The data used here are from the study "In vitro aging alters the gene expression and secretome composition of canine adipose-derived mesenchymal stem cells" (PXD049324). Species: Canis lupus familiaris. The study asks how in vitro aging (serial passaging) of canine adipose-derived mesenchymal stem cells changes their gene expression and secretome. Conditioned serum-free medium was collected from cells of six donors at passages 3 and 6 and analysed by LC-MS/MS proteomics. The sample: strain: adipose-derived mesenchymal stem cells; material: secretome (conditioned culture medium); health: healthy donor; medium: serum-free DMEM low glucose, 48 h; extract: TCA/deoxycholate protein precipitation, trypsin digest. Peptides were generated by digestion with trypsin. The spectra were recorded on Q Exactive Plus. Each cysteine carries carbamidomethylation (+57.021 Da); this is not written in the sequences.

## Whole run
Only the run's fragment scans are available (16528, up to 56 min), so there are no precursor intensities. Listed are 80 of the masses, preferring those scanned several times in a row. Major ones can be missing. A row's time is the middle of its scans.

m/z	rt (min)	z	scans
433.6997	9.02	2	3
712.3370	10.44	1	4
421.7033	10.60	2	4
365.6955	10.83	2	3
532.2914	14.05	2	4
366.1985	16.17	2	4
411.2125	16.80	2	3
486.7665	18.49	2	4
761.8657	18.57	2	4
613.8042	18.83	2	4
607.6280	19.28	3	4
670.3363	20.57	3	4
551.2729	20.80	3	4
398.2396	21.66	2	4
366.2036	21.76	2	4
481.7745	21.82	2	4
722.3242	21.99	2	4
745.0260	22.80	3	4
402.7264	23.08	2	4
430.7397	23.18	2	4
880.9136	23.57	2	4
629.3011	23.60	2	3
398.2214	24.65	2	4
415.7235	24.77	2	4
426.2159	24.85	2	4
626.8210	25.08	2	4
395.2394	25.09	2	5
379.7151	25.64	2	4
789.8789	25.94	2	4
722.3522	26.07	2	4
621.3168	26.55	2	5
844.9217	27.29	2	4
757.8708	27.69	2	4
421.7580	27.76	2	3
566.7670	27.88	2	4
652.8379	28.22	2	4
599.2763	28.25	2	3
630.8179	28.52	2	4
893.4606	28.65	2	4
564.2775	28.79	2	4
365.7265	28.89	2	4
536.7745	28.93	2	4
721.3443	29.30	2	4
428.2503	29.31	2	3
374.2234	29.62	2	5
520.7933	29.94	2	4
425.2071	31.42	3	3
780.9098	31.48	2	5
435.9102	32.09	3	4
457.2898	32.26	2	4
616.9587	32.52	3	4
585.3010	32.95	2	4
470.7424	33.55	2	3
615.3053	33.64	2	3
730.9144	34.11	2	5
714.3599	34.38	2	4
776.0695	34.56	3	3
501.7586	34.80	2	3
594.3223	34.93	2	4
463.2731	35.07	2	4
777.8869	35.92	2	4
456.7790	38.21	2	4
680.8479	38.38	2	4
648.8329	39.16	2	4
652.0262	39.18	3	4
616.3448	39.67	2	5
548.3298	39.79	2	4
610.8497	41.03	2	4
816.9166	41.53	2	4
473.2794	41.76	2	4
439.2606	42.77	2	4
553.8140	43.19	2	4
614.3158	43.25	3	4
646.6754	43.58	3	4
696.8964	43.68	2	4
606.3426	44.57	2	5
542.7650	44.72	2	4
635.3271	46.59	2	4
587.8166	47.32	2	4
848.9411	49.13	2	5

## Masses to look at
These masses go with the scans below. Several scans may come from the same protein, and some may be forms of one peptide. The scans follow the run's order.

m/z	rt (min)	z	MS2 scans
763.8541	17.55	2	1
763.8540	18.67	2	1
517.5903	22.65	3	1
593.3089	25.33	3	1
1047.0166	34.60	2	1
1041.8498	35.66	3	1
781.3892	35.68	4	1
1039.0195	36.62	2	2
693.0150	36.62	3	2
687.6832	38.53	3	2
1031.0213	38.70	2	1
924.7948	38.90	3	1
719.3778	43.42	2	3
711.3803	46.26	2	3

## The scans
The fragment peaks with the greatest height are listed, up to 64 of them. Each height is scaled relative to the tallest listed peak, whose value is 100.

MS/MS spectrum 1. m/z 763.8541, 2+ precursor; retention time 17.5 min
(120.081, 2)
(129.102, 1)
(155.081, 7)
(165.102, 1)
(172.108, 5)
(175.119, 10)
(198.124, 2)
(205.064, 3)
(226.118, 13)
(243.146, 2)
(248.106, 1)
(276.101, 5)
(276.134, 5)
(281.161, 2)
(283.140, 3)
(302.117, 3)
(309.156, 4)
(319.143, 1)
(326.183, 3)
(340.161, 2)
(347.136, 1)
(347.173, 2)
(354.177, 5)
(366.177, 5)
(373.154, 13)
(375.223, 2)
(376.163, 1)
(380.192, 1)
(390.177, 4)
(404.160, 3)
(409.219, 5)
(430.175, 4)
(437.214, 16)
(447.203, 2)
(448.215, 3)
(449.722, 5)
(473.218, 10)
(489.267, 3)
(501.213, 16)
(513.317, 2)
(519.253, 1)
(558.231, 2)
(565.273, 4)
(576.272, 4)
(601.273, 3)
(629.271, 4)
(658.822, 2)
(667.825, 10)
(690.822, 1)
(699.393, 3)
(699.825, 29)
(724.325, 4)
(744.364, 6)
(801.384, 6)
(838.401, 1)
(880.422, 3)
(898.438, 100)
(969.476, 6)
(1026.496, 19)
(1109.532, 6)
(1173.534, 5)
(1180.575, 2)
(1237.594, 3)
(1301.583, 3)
Top hit: GAPGAM(ox)GAPGPAGATGDR
Conf.: 0.99
Assigned peaks:
155.08	int(PG)
175.12	y1
198.12	a3
205.06	int(M(ox)G)
226.12	b3
276.10	int(GAM(ox))
283.14	b4
326.18	a5
347.14	int(AM(ox)GA)
354.18	b5
373.15	int(PGAM(ox))
380.19	int(PGPAG)
430.18	int(PGAM(ox)G)
437.21	b6-CH4SO
448.22	y4
449.72	y10²⁺
473.22	a6
501.21	b6
519.25	y5
558.23	b7
565.27	b8-CH4SO
576.27	y6
601.27	a8
629.27	b8
667.83	y16-CH4SO²⁺
690.82	y16-H2O²⁺
699.83	y16²⁺
744.36	y8
801.38	y9
880.42	y10-H2O
898.44	y10
969.48	y11
1026.50	y12
1109.53	y13-CH4SO
1173.53	y13
1180.58	y14-CH4SO
1237.59	y15-CH4SO
1301.58	y15

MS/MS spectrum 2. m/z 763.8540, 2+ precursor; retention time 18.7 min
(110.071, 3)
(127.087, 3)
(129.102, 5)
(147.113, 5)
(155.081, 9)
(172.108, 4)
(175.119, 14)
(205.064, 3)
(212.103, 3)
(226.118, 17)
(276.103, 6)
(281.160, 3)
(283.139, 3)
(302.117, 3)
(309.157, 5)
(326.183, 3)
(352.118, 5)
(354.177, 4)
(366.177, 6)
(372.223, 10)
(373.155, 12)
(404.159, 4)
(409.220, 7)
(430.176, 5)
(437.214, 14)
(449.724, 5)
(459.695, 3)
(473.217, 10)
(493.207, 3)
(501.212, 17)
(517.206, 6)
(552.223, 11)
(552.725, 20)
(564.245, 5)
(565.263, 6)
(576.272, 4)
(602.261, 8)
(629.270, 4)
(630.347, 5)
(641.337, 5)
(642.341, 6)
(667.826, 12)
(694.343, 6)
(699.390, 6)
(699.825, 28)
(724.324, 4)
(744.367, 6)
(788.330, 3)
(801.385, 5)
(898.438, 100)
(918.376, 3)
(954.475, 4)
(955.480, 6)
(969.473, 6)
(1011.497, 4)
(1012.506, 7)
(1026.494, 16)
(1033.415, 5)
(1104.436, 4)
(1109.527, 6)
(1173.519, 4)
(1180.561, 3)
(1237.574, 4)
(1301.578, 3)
The same precursor as scan 1. Shared peaks include that scan's y9, y10, y10²⁺, y11, y12, y13, y15 and y16²⁺.
Top hit: GAPGAM(ox)GAPGPAGATGDR
Conf.: 0.99
Assigned peaks:
127.09	int(PG-CO)
155.08	int(PG)
175.12	y1
205.06	int(M(ox)G)
226.12	b3
276.10	int(GAM(ox))
283.14	b4
326.18	a5
354.18	b5
373.16	int(PGAM(ox))
430.18	int(PGAM(ox)G)
437.21	b6-CH4SO
449.72	y10²⁺
473.22	a6
501.21	b6
576.27	y6
629.27	b8
667.83	y16-CH4SO²⁺
699.83	y16²⁺
744.37	y8
801.39	y9
898.44	y10
969.47	y11
1026.49	y12
1109.53	y13-CH4SO
1173.52	y13
1237.57	b16
1301.58	y15

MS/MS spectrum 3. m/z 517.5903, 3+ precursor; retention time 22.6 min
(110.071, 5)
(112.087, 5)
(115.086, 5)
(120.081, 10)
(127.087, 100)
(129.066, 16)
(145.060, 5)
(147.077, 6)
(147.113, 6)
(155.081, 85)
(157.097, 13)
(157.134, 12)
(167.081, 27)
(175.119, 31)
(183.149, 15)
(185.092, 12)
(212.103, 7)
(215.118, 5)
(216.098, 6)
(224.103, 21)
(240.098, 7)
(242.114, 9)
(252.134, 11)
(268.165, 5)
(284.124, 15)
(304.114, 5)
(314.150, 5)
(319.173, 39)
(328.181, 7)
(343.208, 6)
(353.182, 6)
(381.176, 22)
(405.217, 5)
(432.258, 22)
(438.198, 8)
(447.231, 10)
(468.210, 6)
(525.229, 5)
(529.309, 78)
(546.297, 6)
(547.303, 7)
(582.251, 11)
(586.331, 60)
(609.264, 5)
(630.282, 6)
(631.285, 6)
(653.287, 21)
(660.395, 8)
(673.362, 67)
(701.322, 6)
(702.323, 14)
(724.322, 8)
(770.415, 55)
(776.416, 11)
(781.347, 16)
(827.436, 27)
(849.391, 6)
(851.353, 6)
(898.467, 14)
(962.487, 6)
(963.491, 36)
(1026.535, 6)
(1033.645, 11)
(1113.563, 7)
Top hit: GPPGESGAAGPSGPIGSR
Conf.: 0.99
Assigned peaks:
112.09	immonium R-NH3
127.09	a2
129.07	int(GA)
145.06	int(SG)
155.08	b2
157.10	int(PS-CO)
167.08	int(PS-H2O)
175.12	y1
185.09	int(PS)
216.10	int(SGA)
224.10	int(GPS-H2O)
242.11	int(GPS)
252.13	b3
268.17	int(GPI)
284.12	int(PGE)
319.17	y3
328.18	y7-H2O²⁺
381.18	int(PPGE)
405.22	y9-H2O²⁺
432.26	y4
438.20	b5
468.21	int(PPGES)
525.23	b6
529.31	y5
582.25	b7
586.33	y6
653.29	b8
673.36	y7
724.32	b9
770.42	y8
781.35	b10
827.44	y9
898.47	y10
1026.54	y12
1113.56	y13

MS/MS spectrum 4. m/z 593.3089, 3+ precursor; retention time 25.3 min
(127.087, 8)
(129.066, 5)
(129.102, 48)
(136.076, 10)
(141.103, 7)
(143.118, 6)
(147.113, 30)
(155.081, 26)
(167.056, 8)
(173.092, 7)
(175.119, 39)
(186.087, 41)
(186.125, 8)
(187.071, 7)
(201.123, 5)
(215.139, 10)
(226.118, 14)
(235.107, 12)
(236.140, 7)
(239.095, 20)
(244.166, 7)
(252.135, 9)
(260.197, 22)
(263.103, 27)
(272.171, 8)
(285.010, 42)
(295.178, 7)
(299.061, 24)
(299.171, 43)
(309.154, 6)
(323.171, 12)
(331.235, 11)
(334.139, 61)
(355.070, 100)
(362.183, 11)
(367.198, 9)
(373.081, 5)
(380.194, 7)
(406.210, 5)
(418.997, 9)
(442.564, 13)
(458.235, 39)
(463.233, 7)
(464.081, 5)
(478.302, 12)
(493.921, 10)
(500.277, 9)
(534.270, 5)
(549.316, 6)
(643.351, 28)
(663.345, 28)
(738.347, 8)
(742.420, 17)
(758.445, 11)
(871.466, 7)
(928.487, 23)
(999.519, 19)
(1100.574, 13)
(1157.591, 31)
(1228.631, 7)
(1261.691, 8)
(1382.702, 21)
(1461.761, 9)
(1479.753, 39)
Top hit: QGLPGPAGTAGEVGKPGER
Conf.: 0.99
Assigned peaks:
175.12	y1
186.09	b2
226.12	int(GPA)
252.14	int(PGP)
299.17	b3
323.17	int(PGPA)
380.19	int(PGPAG)
458.24	y4
493.92	y16³⁺
643.35	y6
663.35	y14²⁺
742.42	y7
871.47	y8
928.49	y9
999.52	y10
1100.57	y11
1157.59	y12
1228.63	y13
1382.70	y15
1479.75	y16

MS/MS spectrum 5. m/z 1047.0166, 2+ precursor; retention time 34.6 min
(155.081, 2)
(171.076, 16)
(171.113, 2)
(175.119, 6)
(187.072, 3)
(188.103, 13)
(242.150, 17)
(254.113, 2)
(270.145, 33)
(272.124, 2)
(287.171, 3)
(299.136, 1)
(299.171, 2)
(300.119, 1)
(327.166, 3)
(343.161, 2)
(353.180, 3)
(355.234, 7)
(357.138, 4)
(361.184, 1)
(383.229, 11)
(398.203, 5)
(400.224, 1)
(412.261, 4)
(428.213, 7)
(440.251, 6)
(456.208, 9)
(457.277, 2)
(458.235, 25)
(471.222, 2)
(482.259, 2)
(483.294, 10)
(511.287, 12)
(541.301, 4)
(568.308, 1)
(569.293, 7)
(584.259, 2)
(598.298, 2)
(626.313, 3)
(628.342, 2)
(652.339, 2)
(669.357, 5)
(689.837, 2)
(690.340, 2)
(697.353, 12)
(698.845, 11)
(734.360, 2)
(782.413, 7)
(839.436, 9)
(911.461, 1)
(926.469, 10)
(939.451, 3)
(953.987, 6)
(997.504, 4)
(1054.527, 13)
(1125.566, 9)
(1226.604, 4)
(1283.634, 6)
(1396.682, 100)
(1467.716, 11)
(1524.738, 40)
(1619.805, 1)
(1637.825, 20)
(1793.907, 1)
Top hit: GEP(ox)GVLGAP(ox)GTAGASGPGGLPGER
Conf.: 0.90
Assigned peaks:
155.08	int(GP)
171.08	int(P(ox)G)
171.11	int(LG)
175.12	y1
187.07	b2
242.15	int(LGA)
270.15	int(P(ox)GV)
272.12	a3
299.14	int(GAP(ox)G)
300.12	b3
343.16	int(AP(ox)GT)
357.14	b4
361.18	y3
383.23	int(P(ox)GVL)
428.21	a5
440.25	int(P(ox)GVLG)
456.21	b5
458.24	y4
471.22	int(P(ox)GTAGA)
511.29	int(P(ox)GVLGA)
541.30	a6
569.29	b6
626.31	b7
628.34	y6
669.36	a8
689.84	y16-H2O²⁺
690.34	y16-H2O²⁺ 13C
697.35	b8
698.85	y16²⁺
734.36	y17²⁺
782.41	y8
839.44	y9
926.47	y10
953.99	y22²⁺
997.50	y11
1054.53	y12
1125.57	y13
1226.60	y14
1283.63	y15
1396.68	y16
1467.72	y17
1524.74	y18
1619.81	y19-H2O
1637.83	y19
1793.91	y21

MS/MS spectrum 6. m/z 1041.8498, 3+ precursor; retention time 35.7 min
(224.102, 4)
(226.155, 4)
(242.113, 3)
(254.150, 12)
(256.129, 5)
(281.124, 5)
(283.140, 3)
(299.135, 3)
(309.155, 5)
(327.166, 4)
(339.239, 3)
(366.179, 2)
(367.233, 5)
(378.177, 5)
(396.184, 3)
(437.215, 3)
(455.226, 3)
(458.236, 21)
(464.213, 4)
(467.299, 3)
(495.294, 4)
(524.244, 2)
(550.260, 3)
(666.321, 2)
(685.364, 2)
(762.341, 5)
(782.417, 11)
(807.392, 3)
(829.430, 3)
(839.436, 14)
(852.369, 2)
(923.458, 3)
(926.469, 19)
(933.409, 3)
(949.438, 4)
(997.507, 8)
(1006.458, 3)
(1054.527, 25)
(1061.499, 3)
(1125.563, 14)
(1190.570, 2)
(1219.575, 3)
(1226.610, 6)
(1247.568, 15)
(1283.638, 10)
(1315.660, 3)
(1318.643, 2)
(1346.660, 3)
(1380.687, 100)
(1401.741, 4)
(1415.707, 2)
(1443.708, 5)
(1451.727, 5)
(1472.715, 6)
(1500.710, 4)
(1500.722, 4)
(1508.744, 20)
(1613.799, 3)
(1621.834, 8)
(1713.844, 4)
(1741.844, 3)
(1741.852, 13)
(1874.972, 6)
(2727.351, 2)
Top hit: GPSGPPGPDGNKGEPGVLGAPGTAGASGPGGLPGER isolated at M+2
Conf.: 0.99
Assigned peaks:
224.10	b3-H2O
242.11	b3
254.15	int(PGV)
256.13	int(PGT)
281.12	b4-H2O
283.14	int(GAPG)
299.14	b4
309.16	int(GPPG)
327.17	int(APGT)
367.23	int(PGVL)
378.18	b5-H2O
396.18	b5
455.23	y10-NH3²⁺
458.24	y4
464.21	int(PPGPD)
495.29	int(PGVLGA)
550.26	b7
685.36	y7
762.34	b9
782.42	y8
807.39	b18²⁺
839.44	y9
926.47	y10
933.41	b11
997.51	y11
1054.53	y12
1061.50	b12
1125.56	y13
1219.58	a14
1226.61	y14
1247.57	b14
1283.64	y15
1380.69	y16
1451.73	y17
1472.72	a17
1500.71	b17
1508.74	y18
1613.80	b18
1621.83	y19
1741.85	b20
1874.97	y22

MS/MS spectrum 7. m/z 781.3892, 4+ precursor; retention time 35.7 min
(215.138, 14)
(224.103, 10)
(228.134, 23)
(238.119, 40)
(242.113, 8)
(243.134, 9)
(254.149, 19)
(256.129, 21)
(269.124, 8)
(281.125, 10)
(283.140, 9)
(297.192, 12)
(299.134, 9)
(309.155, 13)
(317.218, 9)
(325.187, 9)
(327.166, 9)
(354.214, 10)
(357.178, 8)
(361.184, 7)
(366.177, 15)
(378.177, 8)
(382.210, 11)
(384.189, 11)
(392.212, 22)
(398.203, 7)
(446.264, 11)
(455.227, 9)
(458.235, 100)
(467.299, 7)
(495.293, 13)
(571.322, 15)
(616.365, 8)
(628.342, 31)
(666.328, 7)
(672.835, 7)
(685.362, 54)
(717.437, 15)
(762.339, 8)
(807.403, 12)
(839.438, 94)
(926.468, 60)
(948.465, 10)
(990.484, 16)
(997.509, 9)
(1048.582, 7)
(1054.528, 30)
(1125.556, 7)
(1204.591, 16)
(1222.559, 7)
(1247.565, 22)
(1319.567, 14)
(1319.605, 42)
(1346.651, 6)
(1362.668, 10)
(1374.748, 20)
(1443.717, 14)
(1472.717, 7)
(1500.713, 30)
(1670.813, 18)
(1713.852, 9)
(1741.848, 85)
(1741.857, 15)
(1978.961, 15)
Top hit: GPSGPPGPDGNKGEPGVLGAPGTAGASGPGGLPGER isolated at M+1
Conf.: 0.99
Assigned peaks:
224.10	b3-H2O
228.13	int(GGL)
238.12	int(PGT-H2O)
242.11	b3
254.15	int(PGV)
256.13	int(PGT)
269.12	int(GPGG)
281.13	b4-H2O
283.14	int(GAPG)
299.13	b4
309.16	int(GPPG)
325.19	int(PGGL)
327.17	int(APGT)
361.18	y3
378.18	b5-H2O
384.19	int(PGTAG)
455.23	y10-NH3²⁺
458.24	y4
495.29	int(PGVLGA)
571.32	y5
628.34	y6
685.36	y7
762.34	b9
807.40	b18²⁺
839.44	y9
926.47	y10
948.47	b22²⁺
990.48	b23-NH3²⁺
997.51	y11
1054.53	y12
1125.56	y13
1247.57	b14
1362.67	y16-H2O
1472.72	a17
1500.71	b17
1670.81	b19
1713.85	a20
1741.85	b20
1978.96	b23-H2O

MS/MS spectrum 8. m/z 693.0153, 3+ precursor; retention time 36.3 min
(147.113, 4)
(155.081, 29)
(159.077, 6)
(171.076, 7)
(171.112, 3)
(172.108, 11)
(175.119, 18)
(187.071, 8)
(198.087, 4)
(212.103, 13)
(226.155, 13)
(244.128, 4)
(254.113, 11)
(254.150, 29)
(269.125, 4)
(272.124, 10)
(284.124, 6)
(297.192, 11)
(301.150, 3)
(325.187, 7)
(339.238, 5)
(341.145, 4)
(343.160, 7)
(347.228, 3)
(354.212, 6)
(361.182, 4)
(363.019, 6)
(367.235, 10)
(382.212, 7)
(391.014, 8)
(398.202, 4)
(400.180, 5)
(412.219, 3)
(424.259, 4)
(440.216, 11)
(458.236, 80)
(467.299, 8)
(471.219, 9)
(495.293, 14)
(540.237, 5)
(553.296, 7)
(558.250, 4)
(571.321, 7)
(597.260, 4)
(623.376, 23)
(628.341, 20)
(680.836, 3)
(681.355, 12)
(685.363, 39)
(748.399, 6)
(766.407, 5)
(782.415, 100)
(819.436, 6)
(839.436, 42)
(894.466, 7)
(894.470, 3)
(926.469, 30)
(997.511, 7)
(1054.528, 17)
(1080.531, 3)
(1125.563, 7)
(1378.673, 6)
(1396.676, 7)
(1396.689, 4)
Relative to scan 5, the neutral mass is about 15.99 Da lighter. Shared peaks include scan 5's y6, y8, y9, y10, y11, y12, y13 and y16. Moved by the same mass: that scan's b3 to 284.12, b4 to 341.15, b5 to 440.22, b6 to 553.30, b8 to 681.36.
Top hit: GEPGVLGAP(ox)GTAGASGPGGLPGER
Conf.: 0.70
Assigned peaks:
155.08	int(PG)
159.08	a2
171.08	int(P(ox)G)
171.11	int(LG)
175.12	y1
187.07	b2
212.10	int(GPG)
254.11	int(P(ox)GT-H2O)
254.15	int(PGV)
269.13	int(GPGG)
272.12	int(P(ox)GT)
284.12	b3
301.15	int(TAGA)
325.19	int(PGGL)
341.15	b4
343.16	int(AP(ox)GT)
361.18	y3
367.24	int(PGVL)
400.18	int(P(ox)GTAG)
412.22	a5
424.26	int(PGVLG)
440.22	b5
458.24	y4
471.22	int(P(ox)GTAGA)
495.29	int(PGVLGA)
553.30	b6
571.32	y5
628.34	y6
681.36	b8
685.36	y7
782.42	y8
839.44	y9
926.47	y10
997.51	y11
1054.53	y12
1080.53	b13
1125.56	y13
1378.67	y16-H2O
1396.68	y16

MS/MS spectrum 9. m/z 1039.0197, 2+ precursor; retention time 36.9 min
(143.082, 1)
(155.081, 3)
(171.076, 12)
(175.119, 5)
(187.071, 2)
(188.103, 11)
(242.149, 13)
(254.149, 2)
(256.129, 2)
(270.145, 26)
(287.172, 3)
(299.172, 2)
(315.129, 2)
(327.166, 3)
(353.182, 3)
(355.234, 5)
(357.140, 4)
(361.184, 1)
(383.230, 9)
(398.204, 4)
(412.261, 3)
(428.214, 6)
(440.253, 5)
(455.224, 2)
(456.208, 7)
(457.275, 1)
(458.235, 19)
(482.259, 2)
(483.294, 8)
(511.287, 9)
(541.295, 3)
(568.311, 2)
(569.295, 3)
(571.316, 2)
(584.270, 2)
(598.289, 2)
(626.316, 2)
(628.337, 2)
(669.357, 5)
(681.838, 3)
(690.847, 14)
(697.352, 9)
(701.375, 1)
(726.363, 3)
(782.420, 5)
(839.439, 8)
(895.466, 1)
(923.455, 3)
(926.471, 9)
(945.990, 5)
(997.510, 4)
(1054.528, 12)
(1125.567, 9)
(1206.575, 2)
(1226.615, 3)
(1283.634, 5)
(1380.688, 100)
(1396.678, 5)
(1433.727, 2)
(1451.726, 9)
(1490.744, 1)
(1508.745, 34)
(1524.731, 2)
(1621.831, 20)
Compared with scan 5, the neutral mass is about 15.99 Da lighter. The peaks in common include scan 5's y8, y9, y10, y11, y12, y13, y14 and y15. Moved by the same mass, divided by the ion's charge: that scan's y16 to 1380.69, y16²⁺ to 690.85, y17 to 1451.73, y17²⁺ to 726.36, y18 to 1508.75.
Top hit: GEP(ox)GVLGAPGTAGASGPGGLPGER
Conf.: 0.75
Assigned peaks:
143.08	int(P(ox)G-CO)
155.08	int(PG)
171.08	int(P(ox)G)
175.12	y1
187.07	b2
242.15	int(LGA)
256.13	int(PGT)
270.15	int(P(ox)GV)
327.17	int(APGT)
357.14	b4
361.18	y3
383.23	int(P(ox)GVL)
428.21	a5
440.25	int(P(ox)GVLG)
455.22	int(PGTAGA)
456.21	b5
458.24	y4
511.29	int(P(ox)GVLGA)
541.30	a6
569.30	b6
571.32	y5
626.32	b7
628.34	y6
669.36	a8
681.84	y16-H2O²⁺
690.85	y16²⁺
697.35	b8
726.36	y17²⁺
782.42	y8
839.44	y9
926.47	y10
945.99	y22²⁺
997.51	y11
1054.53	y12
1125.57	y13
1226.62	y14
1283.63	y15
1380.69	y16
1433.73	y17-H2O
1451.73	y17
1490.74	y18-H2O
1508.75	y18
1621.83	y19

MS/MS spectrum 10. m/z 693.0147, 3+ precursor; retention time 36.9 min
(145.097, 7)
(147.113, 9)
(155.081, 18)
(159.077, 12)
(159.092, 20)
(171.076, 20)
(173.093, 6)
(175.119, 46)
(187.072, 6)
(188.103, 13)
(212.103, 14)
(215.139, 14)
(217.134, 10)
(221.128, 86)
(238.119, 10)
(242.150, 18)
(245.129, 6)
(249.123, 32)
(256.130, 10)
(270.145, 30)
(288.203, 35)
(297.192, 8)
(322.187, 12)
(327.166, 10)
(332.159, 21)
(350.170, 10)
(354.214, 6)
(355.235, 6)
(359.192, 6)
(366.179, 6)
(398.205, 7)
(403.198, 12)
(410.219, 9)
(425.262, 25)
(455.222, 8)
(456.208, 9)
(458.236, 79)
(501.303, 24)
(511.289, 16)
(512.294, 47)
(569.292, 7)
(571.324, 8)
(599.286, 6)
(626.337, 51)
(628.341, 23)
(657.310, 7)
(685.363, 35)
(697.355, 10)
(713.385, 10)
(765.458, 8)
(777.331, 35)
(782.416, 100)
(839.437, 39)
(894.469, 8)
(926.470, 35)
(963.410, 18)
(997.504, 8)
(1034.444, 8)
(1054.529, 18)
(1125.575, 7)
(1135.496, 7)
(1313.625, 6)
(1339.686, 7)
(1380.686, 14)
Relative to scan 5, this peptide measures about 16.00 Da lighter. Recurring here: that scan's y4, y6, y8, y9, y10, y11, y12 and y13. Moved by the same mass: scan 5's y16 to 1380.69.
Top hit: GEP(ox)GVLGAPGTAGASGPGGLPGER
Conf.: 0.70
Assigned peaks:
159.08	a2
175.12	y1
187.07	b2
212.10	int(GPG)
238.12	int(PGT-H2O)
242.15	int(LGA)
256.13	int(PGT)
270.15	int(P(ox)GV)
327.17	int(APGT)
455.22	y10-NH3²⁺
456.21	b5
458.24	y4
511.29	int(P(ox)GVLGA)
569.29	b6
571.32	y5
628.34	y6
685.36	y7
697.36	b8
782.42	y8
839.44	y9
926.47	y10
997.50	y11
1054.53	y12
1125.58	y13
1380.69	y16

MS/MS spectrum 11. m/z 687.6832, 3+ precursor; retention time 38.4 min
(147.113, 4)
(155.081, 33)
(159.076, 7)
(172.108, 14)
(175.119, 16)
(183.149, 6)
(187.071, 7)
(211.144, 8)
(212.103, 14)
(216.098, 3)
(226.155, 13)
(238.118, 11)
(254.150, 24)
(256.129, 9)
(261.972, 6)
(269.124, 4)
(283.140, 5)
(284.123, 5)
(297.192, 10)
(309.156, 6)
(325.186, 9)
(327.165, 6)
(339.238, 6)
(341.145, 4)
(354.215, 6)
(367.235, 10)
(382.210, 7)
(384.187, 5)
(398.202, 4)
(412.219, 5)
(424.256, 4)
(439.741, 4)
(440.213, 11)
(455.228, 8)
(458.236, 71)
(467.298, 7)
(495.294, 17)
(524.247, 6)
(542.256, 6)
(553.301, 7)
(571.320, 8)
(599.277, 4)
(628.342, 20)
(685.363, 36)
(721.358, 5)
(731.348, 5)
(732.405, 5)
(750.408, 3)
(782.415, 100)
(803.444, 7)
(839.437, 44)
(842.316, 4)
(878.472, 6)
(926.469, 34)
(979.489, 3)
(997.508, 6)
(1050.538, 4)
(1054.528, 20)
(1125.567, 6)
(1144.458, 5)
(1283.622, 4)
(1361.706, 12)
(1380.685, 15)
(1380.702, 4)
Relative to scan 5, the neutral mass is about 31.99 Da lighter. Shared peaks include scan 5's y6, y8, y9, y10, y11, y12, y13 and y15.
Top hit: GEPGVLGAPGTAGASGPGGLPGER
Conf.: 0.99
Assigned peaks:
155.08	int(PG)
159.08	a2
175.12	y1
183.15	int(LP-CO)
187.07	b2
211.14	int(LP)
212.10	int(GPG)
216.10	int(GAS)
254.15	int(PGV)
256.13	a3
269.12	int(GPGG)
283.14	int(GAPG)
284.12	b3
325.19	int(PGGL)
327.17	int(APGT)
341.15	b4
367.24	int(PGVL)
384.19	int(PGTAG)
412.22	a5
424.26	int(PGVLG)
440.21	b5
455.23	y10-NH3²⁺
458.24	y4
495.29	int(PGVLGA)
553.30	b6
571.32	y5
628.34	y6
685.36	y7
782.42	y8
839.44	y9
926.47	y10
979.49	y11-H2O
997.51	y11
1054.53	y12
1125.57	y13
1283.62	y15
1380.69	y16

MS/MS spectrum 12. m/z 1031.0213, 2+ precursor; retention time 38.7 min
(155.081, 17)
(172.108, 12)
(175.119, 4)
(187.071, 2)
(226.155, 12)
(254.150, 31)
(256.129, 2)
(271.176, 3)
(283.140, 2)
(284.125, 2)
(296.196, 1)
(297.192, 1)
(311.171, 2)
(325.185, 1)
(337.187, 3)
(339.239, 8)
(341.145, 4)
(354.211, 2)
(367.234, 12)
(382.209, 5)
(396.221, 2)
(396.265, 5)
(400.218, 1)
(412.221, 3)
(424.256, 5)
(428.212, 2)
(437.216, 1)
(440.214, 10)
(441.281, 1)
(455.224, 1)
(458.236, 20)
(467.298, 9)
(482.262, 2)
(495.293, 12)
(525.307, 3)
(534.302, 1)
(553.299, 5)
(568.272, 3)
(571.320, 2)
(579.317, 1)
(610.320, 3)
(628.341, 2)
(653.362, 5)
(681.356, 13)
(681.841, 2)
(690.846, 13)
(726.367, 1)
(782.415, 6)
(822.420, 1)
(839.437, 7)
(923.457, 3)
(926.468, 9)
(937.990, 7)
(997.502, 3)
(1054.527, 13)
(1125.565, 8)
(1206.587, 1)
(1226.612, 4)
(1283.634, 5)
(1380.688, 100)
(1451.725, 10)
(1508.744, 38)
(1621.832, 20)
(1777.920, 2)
Same neutral mass as scan 11, in a different charge state and at about the same time. Recurring here: scan 11's y8, y9, y10, y11, y12, y13, y15 and y16.
Top hit: GEPGVLGAPGTAGASGPGGLPGER
Conf.: 0.99
Assigned peaks:
155.08	int(PG)
175.12	y1
187.07	b2
254.15	int(PGV)
256.13	a3
283.14	int(GAPG)
284.13	b3
325.19	int(PGGL)
341.15	b4
367.23	int(PGVL)
412.22	a5
424.26	int(PGVLG)
440.21	b5
455.22	int(PGTAGA)
458.24	y4
495.29	int(PGVLGA)
525.31	a6
553.30	b6
571.32	y5
610.32	b7
628.34	y6
653.36	a8
681.36	b8
681.84	y16-H2O²⁺
690.85	y16²⁺
726.37	y17²⁺
782.42	y8
839.44	y9
926.47	y10
937.99	y22²⁺
997.50	y11
1054.53	y12
1125.57	y13
1226.61	y14
1283.63	y15
1380.69	y16
1451.73	y17
1508.74	y18
1621.83	y19
1777.92	y21

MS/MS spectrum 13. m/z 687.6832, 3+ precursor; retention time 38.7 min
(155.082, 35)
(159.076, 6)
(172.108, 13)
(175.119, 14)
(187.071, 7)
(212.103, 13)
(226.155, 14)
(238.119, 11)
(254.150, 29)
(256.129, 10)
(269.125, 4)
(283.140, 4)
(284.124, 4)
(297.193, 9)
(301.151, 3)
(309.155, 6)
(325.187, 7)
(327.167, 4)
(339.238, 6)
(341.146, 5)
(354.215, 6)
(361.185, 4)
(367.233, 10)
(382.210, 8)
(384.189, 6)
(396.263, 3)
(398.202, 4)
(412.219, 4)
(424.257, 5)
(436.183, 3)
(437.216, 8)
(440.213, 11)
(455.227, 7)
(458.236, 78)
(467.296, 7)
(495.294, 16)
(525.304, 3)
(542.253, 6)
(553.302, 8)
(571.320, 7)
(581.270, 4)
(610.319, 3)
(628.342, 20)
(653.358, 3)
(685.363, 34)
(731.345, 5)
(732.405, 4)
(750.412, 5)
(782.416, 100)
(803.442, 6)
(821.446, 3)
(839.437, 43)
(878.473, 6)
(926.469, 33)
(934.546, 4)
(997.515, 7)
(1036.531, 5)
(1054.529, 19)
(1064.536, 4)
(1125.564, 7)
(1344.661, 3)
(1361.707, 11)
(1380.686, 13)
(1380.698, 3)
Same precursor as scan 11 and at about the same time. Recurring here: that scan's y7, y8, y9, y10, y11, y12, y13 and y16.
Top hit: GEPGVLGAPGTAGASGPGGLPGER
Conf.: 0.99
Assigned peaks:
155.08	int(PG)
159.08	a2
175.12	y1
187.07	b2
212.10	int(GPG)
254.15	int(PGV)
256.13	a3
269.13	int(GPGG)
283.14	int(GAPG)
284.12	b3
301.15	int(TAGA)
325.19	int(PGGL)
327.17	int(APGT)
341.15	b4
361.19	y3
367.23	int(PGVL)
384.19	int(PGTAG)
412.22	a5
424.26	int(PGVLG)
440.21	b5
455.23	y10-NH3²⁺
458.24	y4
495.29	int(PGVLGA)
525.30	a6
553.30	b6
571.32	y5
610.32	b7
628.34	y6
685.36	y7
782.42	y8
839.44	y9
926.47	y10
997.52	y11
1054.53	y12
1064.54	b13
1125.56	y13
1380.69	y16

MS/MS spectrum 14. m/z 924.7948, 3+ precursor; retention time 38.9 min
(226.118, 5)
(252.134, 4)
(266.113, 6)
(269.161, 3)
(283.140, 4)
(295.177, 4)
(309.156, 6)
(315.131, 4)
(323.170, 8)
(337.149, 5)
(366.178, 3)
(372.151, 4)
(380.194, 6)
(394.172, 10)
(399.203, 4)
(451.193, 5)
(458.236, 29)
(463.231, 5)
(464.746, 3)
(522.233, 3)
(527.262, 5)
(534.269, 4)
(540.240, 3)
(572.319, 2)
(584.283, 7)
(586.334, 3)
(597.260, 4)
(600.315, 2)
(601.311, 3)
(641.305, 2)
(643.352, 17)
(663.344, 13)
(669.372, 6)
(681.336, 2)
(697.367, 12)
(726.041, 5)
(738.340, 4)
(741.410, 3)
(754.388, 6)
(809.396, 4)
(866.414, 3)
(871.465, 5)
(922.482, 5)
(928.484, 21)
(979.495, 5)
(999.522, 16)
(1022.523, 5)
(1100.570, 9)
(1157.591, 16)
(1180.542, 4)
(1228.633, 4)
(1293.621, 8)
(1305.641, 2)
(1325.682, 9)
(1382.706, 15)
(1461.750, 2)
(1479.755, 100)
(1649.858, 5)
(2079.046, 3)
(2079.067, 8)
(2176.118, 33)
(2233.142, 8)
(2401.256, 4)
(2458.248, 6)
Compared with scan 4, this peptide measures about 994.46 Da heavier. Shared peaks include scan 4's y9, y10, y11, y12, y13, y14²⁺, y15 and y16. Moved by the same mass: that scan's b2 to 1180.54 (b13 here), b3 to 1293.62 (b14 here).
Top hit: GEQGPAGPPGFQGLPGPAGTAGEVGKPGER
Conf.: 0.99
Assigned peaks:
226.12	int(GPA)
252.13	int(GPP)
283.14	int(QGP)
309.16	int(GPPG)
315.13	b3
323.17	int(PAGP)
372.15	b4
380.19	int(PGPAG)
399.20	int(PPGF)
451.19	b5-H2O
458.24	y4
464.75	y9²⁺
522.23	b6-H2O
527.26	int(PPGFQ)
540.24	b6
584.28	int(PPGFQG)
586.33	y5
597.26	b7
600.32	int(PGFQGL)
643.35	y6
663.34	y14²⁺
871.47	y8
928.48	y9
999.52	y10
1100.57	y11
1157.59	y12
1180.54	b13
1228.63	y13
1293.62	b14
1325.68	y14
1382.71	y15
1461.75	y16-H2O
1479.76	y16
1649.86	y18
2079.07	y22
2176.12	y23
2233.14	y24
2458.25	y27

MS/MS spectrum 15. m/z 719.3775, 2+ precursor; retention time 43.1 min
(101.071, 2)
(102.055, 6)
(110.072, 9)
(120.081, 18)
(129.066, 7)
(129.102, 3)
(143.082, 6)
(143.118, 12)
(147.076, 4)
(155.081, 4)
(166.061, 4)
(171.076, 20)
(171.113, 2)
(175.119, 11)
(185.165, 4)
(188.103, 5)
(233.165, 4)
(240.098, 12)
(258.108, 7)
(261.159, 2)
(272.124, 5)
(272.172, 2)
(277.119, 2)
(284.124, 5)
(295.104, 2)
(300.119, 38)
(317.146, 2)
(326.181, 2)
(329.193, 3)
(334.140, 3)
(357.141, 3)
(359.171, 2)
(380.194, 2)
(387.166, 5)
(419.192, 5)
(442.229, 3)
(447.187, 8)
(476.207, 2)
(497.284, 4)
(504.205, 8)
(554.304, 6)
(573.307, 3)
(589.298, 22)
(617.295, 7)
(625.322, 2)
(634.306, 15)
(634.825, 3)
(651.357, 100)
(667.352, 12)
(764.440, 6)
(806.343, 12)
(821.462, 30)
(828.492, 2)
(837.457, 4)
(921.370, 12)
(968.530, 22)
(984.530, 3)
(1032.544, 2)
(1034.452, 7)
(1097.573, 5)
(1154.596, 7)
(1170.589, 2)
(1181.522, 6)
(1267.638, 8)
Top hit: GLP(ox)GEFGLPGPAGPR
Conf.: 0.75
Assigned peaks:
101.07	int(AG-CO)
102.06	immonium E
120.08	immonium F
129.07	int(AG)
143.08	int(P(ox)G-CO)
143.12	a2
155.08	int(PG)
171.08	int(P(ox)G)
171.11	b2
175.12	y1
272.17	y2
277.12	int(EF)
300.12	int(P(ox)GE)
326.18	y7²⁺
329.19	y3
334.14	int(GEF)
380.19	int(PGPAG)
447.19	int(P(ox)GEF)
497.28	y5
504.21	int(P(ox)GEFG)
554.30	y6
589.30	a6
617.30	b6
625.32	y13-H2O²⁺
651.36	y7
764.44	y8
821.46	y9
968.53	y10
1097.57	y11
1154.60	y12
1267.64	y13

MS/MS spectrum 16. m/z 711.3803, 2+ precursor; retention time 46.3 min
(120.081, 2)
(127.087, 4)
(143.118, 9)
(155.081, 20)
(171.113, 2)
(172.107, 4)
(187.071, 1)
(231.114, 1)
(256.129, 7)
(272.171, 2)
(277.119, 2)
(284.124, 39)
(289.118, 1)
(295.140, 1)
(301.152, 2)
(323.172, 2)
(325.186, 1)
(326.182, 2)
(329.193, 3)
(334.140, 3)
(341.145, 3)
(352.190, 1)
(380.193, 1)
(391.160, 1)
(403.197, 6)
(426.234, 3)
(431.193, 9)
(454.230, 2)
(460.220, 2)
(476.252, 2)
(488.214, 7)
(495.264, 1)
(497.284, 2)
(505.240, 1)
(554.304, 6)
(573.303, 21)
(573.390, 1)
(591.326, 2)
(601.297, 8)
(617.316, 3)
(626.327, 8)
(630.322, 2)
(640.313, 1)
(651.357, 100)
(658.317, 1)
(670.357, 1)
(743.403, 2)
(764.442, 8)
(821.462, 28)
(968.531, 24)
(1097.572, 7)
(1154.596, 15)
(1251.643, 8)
Top hit: GLPGEFGLPGPAGPR
Conf.: 0.99
Assigned peaks:
120.08	immonium F
127.09	int(PG-CO)
143.12	a2
155.08	int(PG)
171.11	b2
187.07	int(GE)
272.17	y2
277.12	int(EF)
284.12	int(PGE)
323.17	int(PGPA)
325.19	b4
326.18	y7²⁺
329.19	y3
334.14	int(GEF)
380.19	int(PGPAG)
391.16	int(GEFG)
426.23	a5
431.19	int(PGEF)
454.23	b5
476.25	y10-NH3²⁺
488.21	int(PGEFG)
497.28	y5
554.30	y6
573.30	a6
601.30	b6
617.32	y13-H2O²⁺
626.33	y13²⁺
630.32	a7
640.31	b7-H2O
651.36	y7
658.32	b7
764.44	y8
821.46	y9
968.53	y10
1097.57	y11
1154.60	y12
1251.64	y13

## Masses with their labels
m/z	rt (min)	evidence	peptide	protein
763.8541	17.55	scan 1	GAPGAM(ox)GAPGPAGATGDR	COL1A2
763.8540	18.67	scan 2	GAPGAM(ox)GAPGPAGATGDR	COL1A2
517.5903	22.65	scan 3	GPPGESGAAGPSGPIGSR	COL1A2
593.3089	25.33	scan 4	QGLPGPAGTAGEVGKPGER	COL1A2
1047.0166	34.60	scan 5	GEP(ox)GVLGAP(ox)GTAGASGPGGLPGER	COL1A2
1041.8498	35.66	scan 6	GPSGPPGPDGNKGEPGVLGAPGTAGASGPGGLPGER isolated at M+2	COL1A2
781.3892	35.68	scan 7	GPSGPPGPDGNKGEPGVLGAPGTAGASGPGGLPGER isolated at M+1	COL1A2
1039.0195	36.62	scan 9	GEP(ox)GVLGAPGTAGASGPGGLPGER (uncertain)	COL1A2, if the peptide is right
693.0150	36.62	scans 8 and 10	GEPGVLGAP(ox)GTAGASGPGGLPGER (uncertain)	COL1A2, if the peptide is right
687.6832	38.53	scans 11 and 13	GEPGVLGAPGTAGASGPGGLPGER	COL1A2
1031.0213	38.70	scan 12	GEPGVLGAPGTAGASGPGGLPGER	COL1A2
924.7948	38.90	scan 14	GEQGPAGPPGFQGLPGPAGTAGEVGKPGER	COL1A2
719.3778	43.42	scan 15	GLP(ox)GEFGLPGPAGPR (uncertain)	COL1A2, if the peptide is right
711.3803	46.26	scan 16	GLPGEFGLPGPAGPR	COL1A2

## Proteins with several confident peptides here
- Scans 1, 2, 3, 4, 5, 6, 7, 11, 12, 13, 14 and 16: 7 peptides of Collagen alpha-2(I) chain (COL1A2, O46392). These scans cover residues 544-588, 592-645 and 676-693 of its 1366 residues. Scans 8, 9, 10 and 15 may belong here too.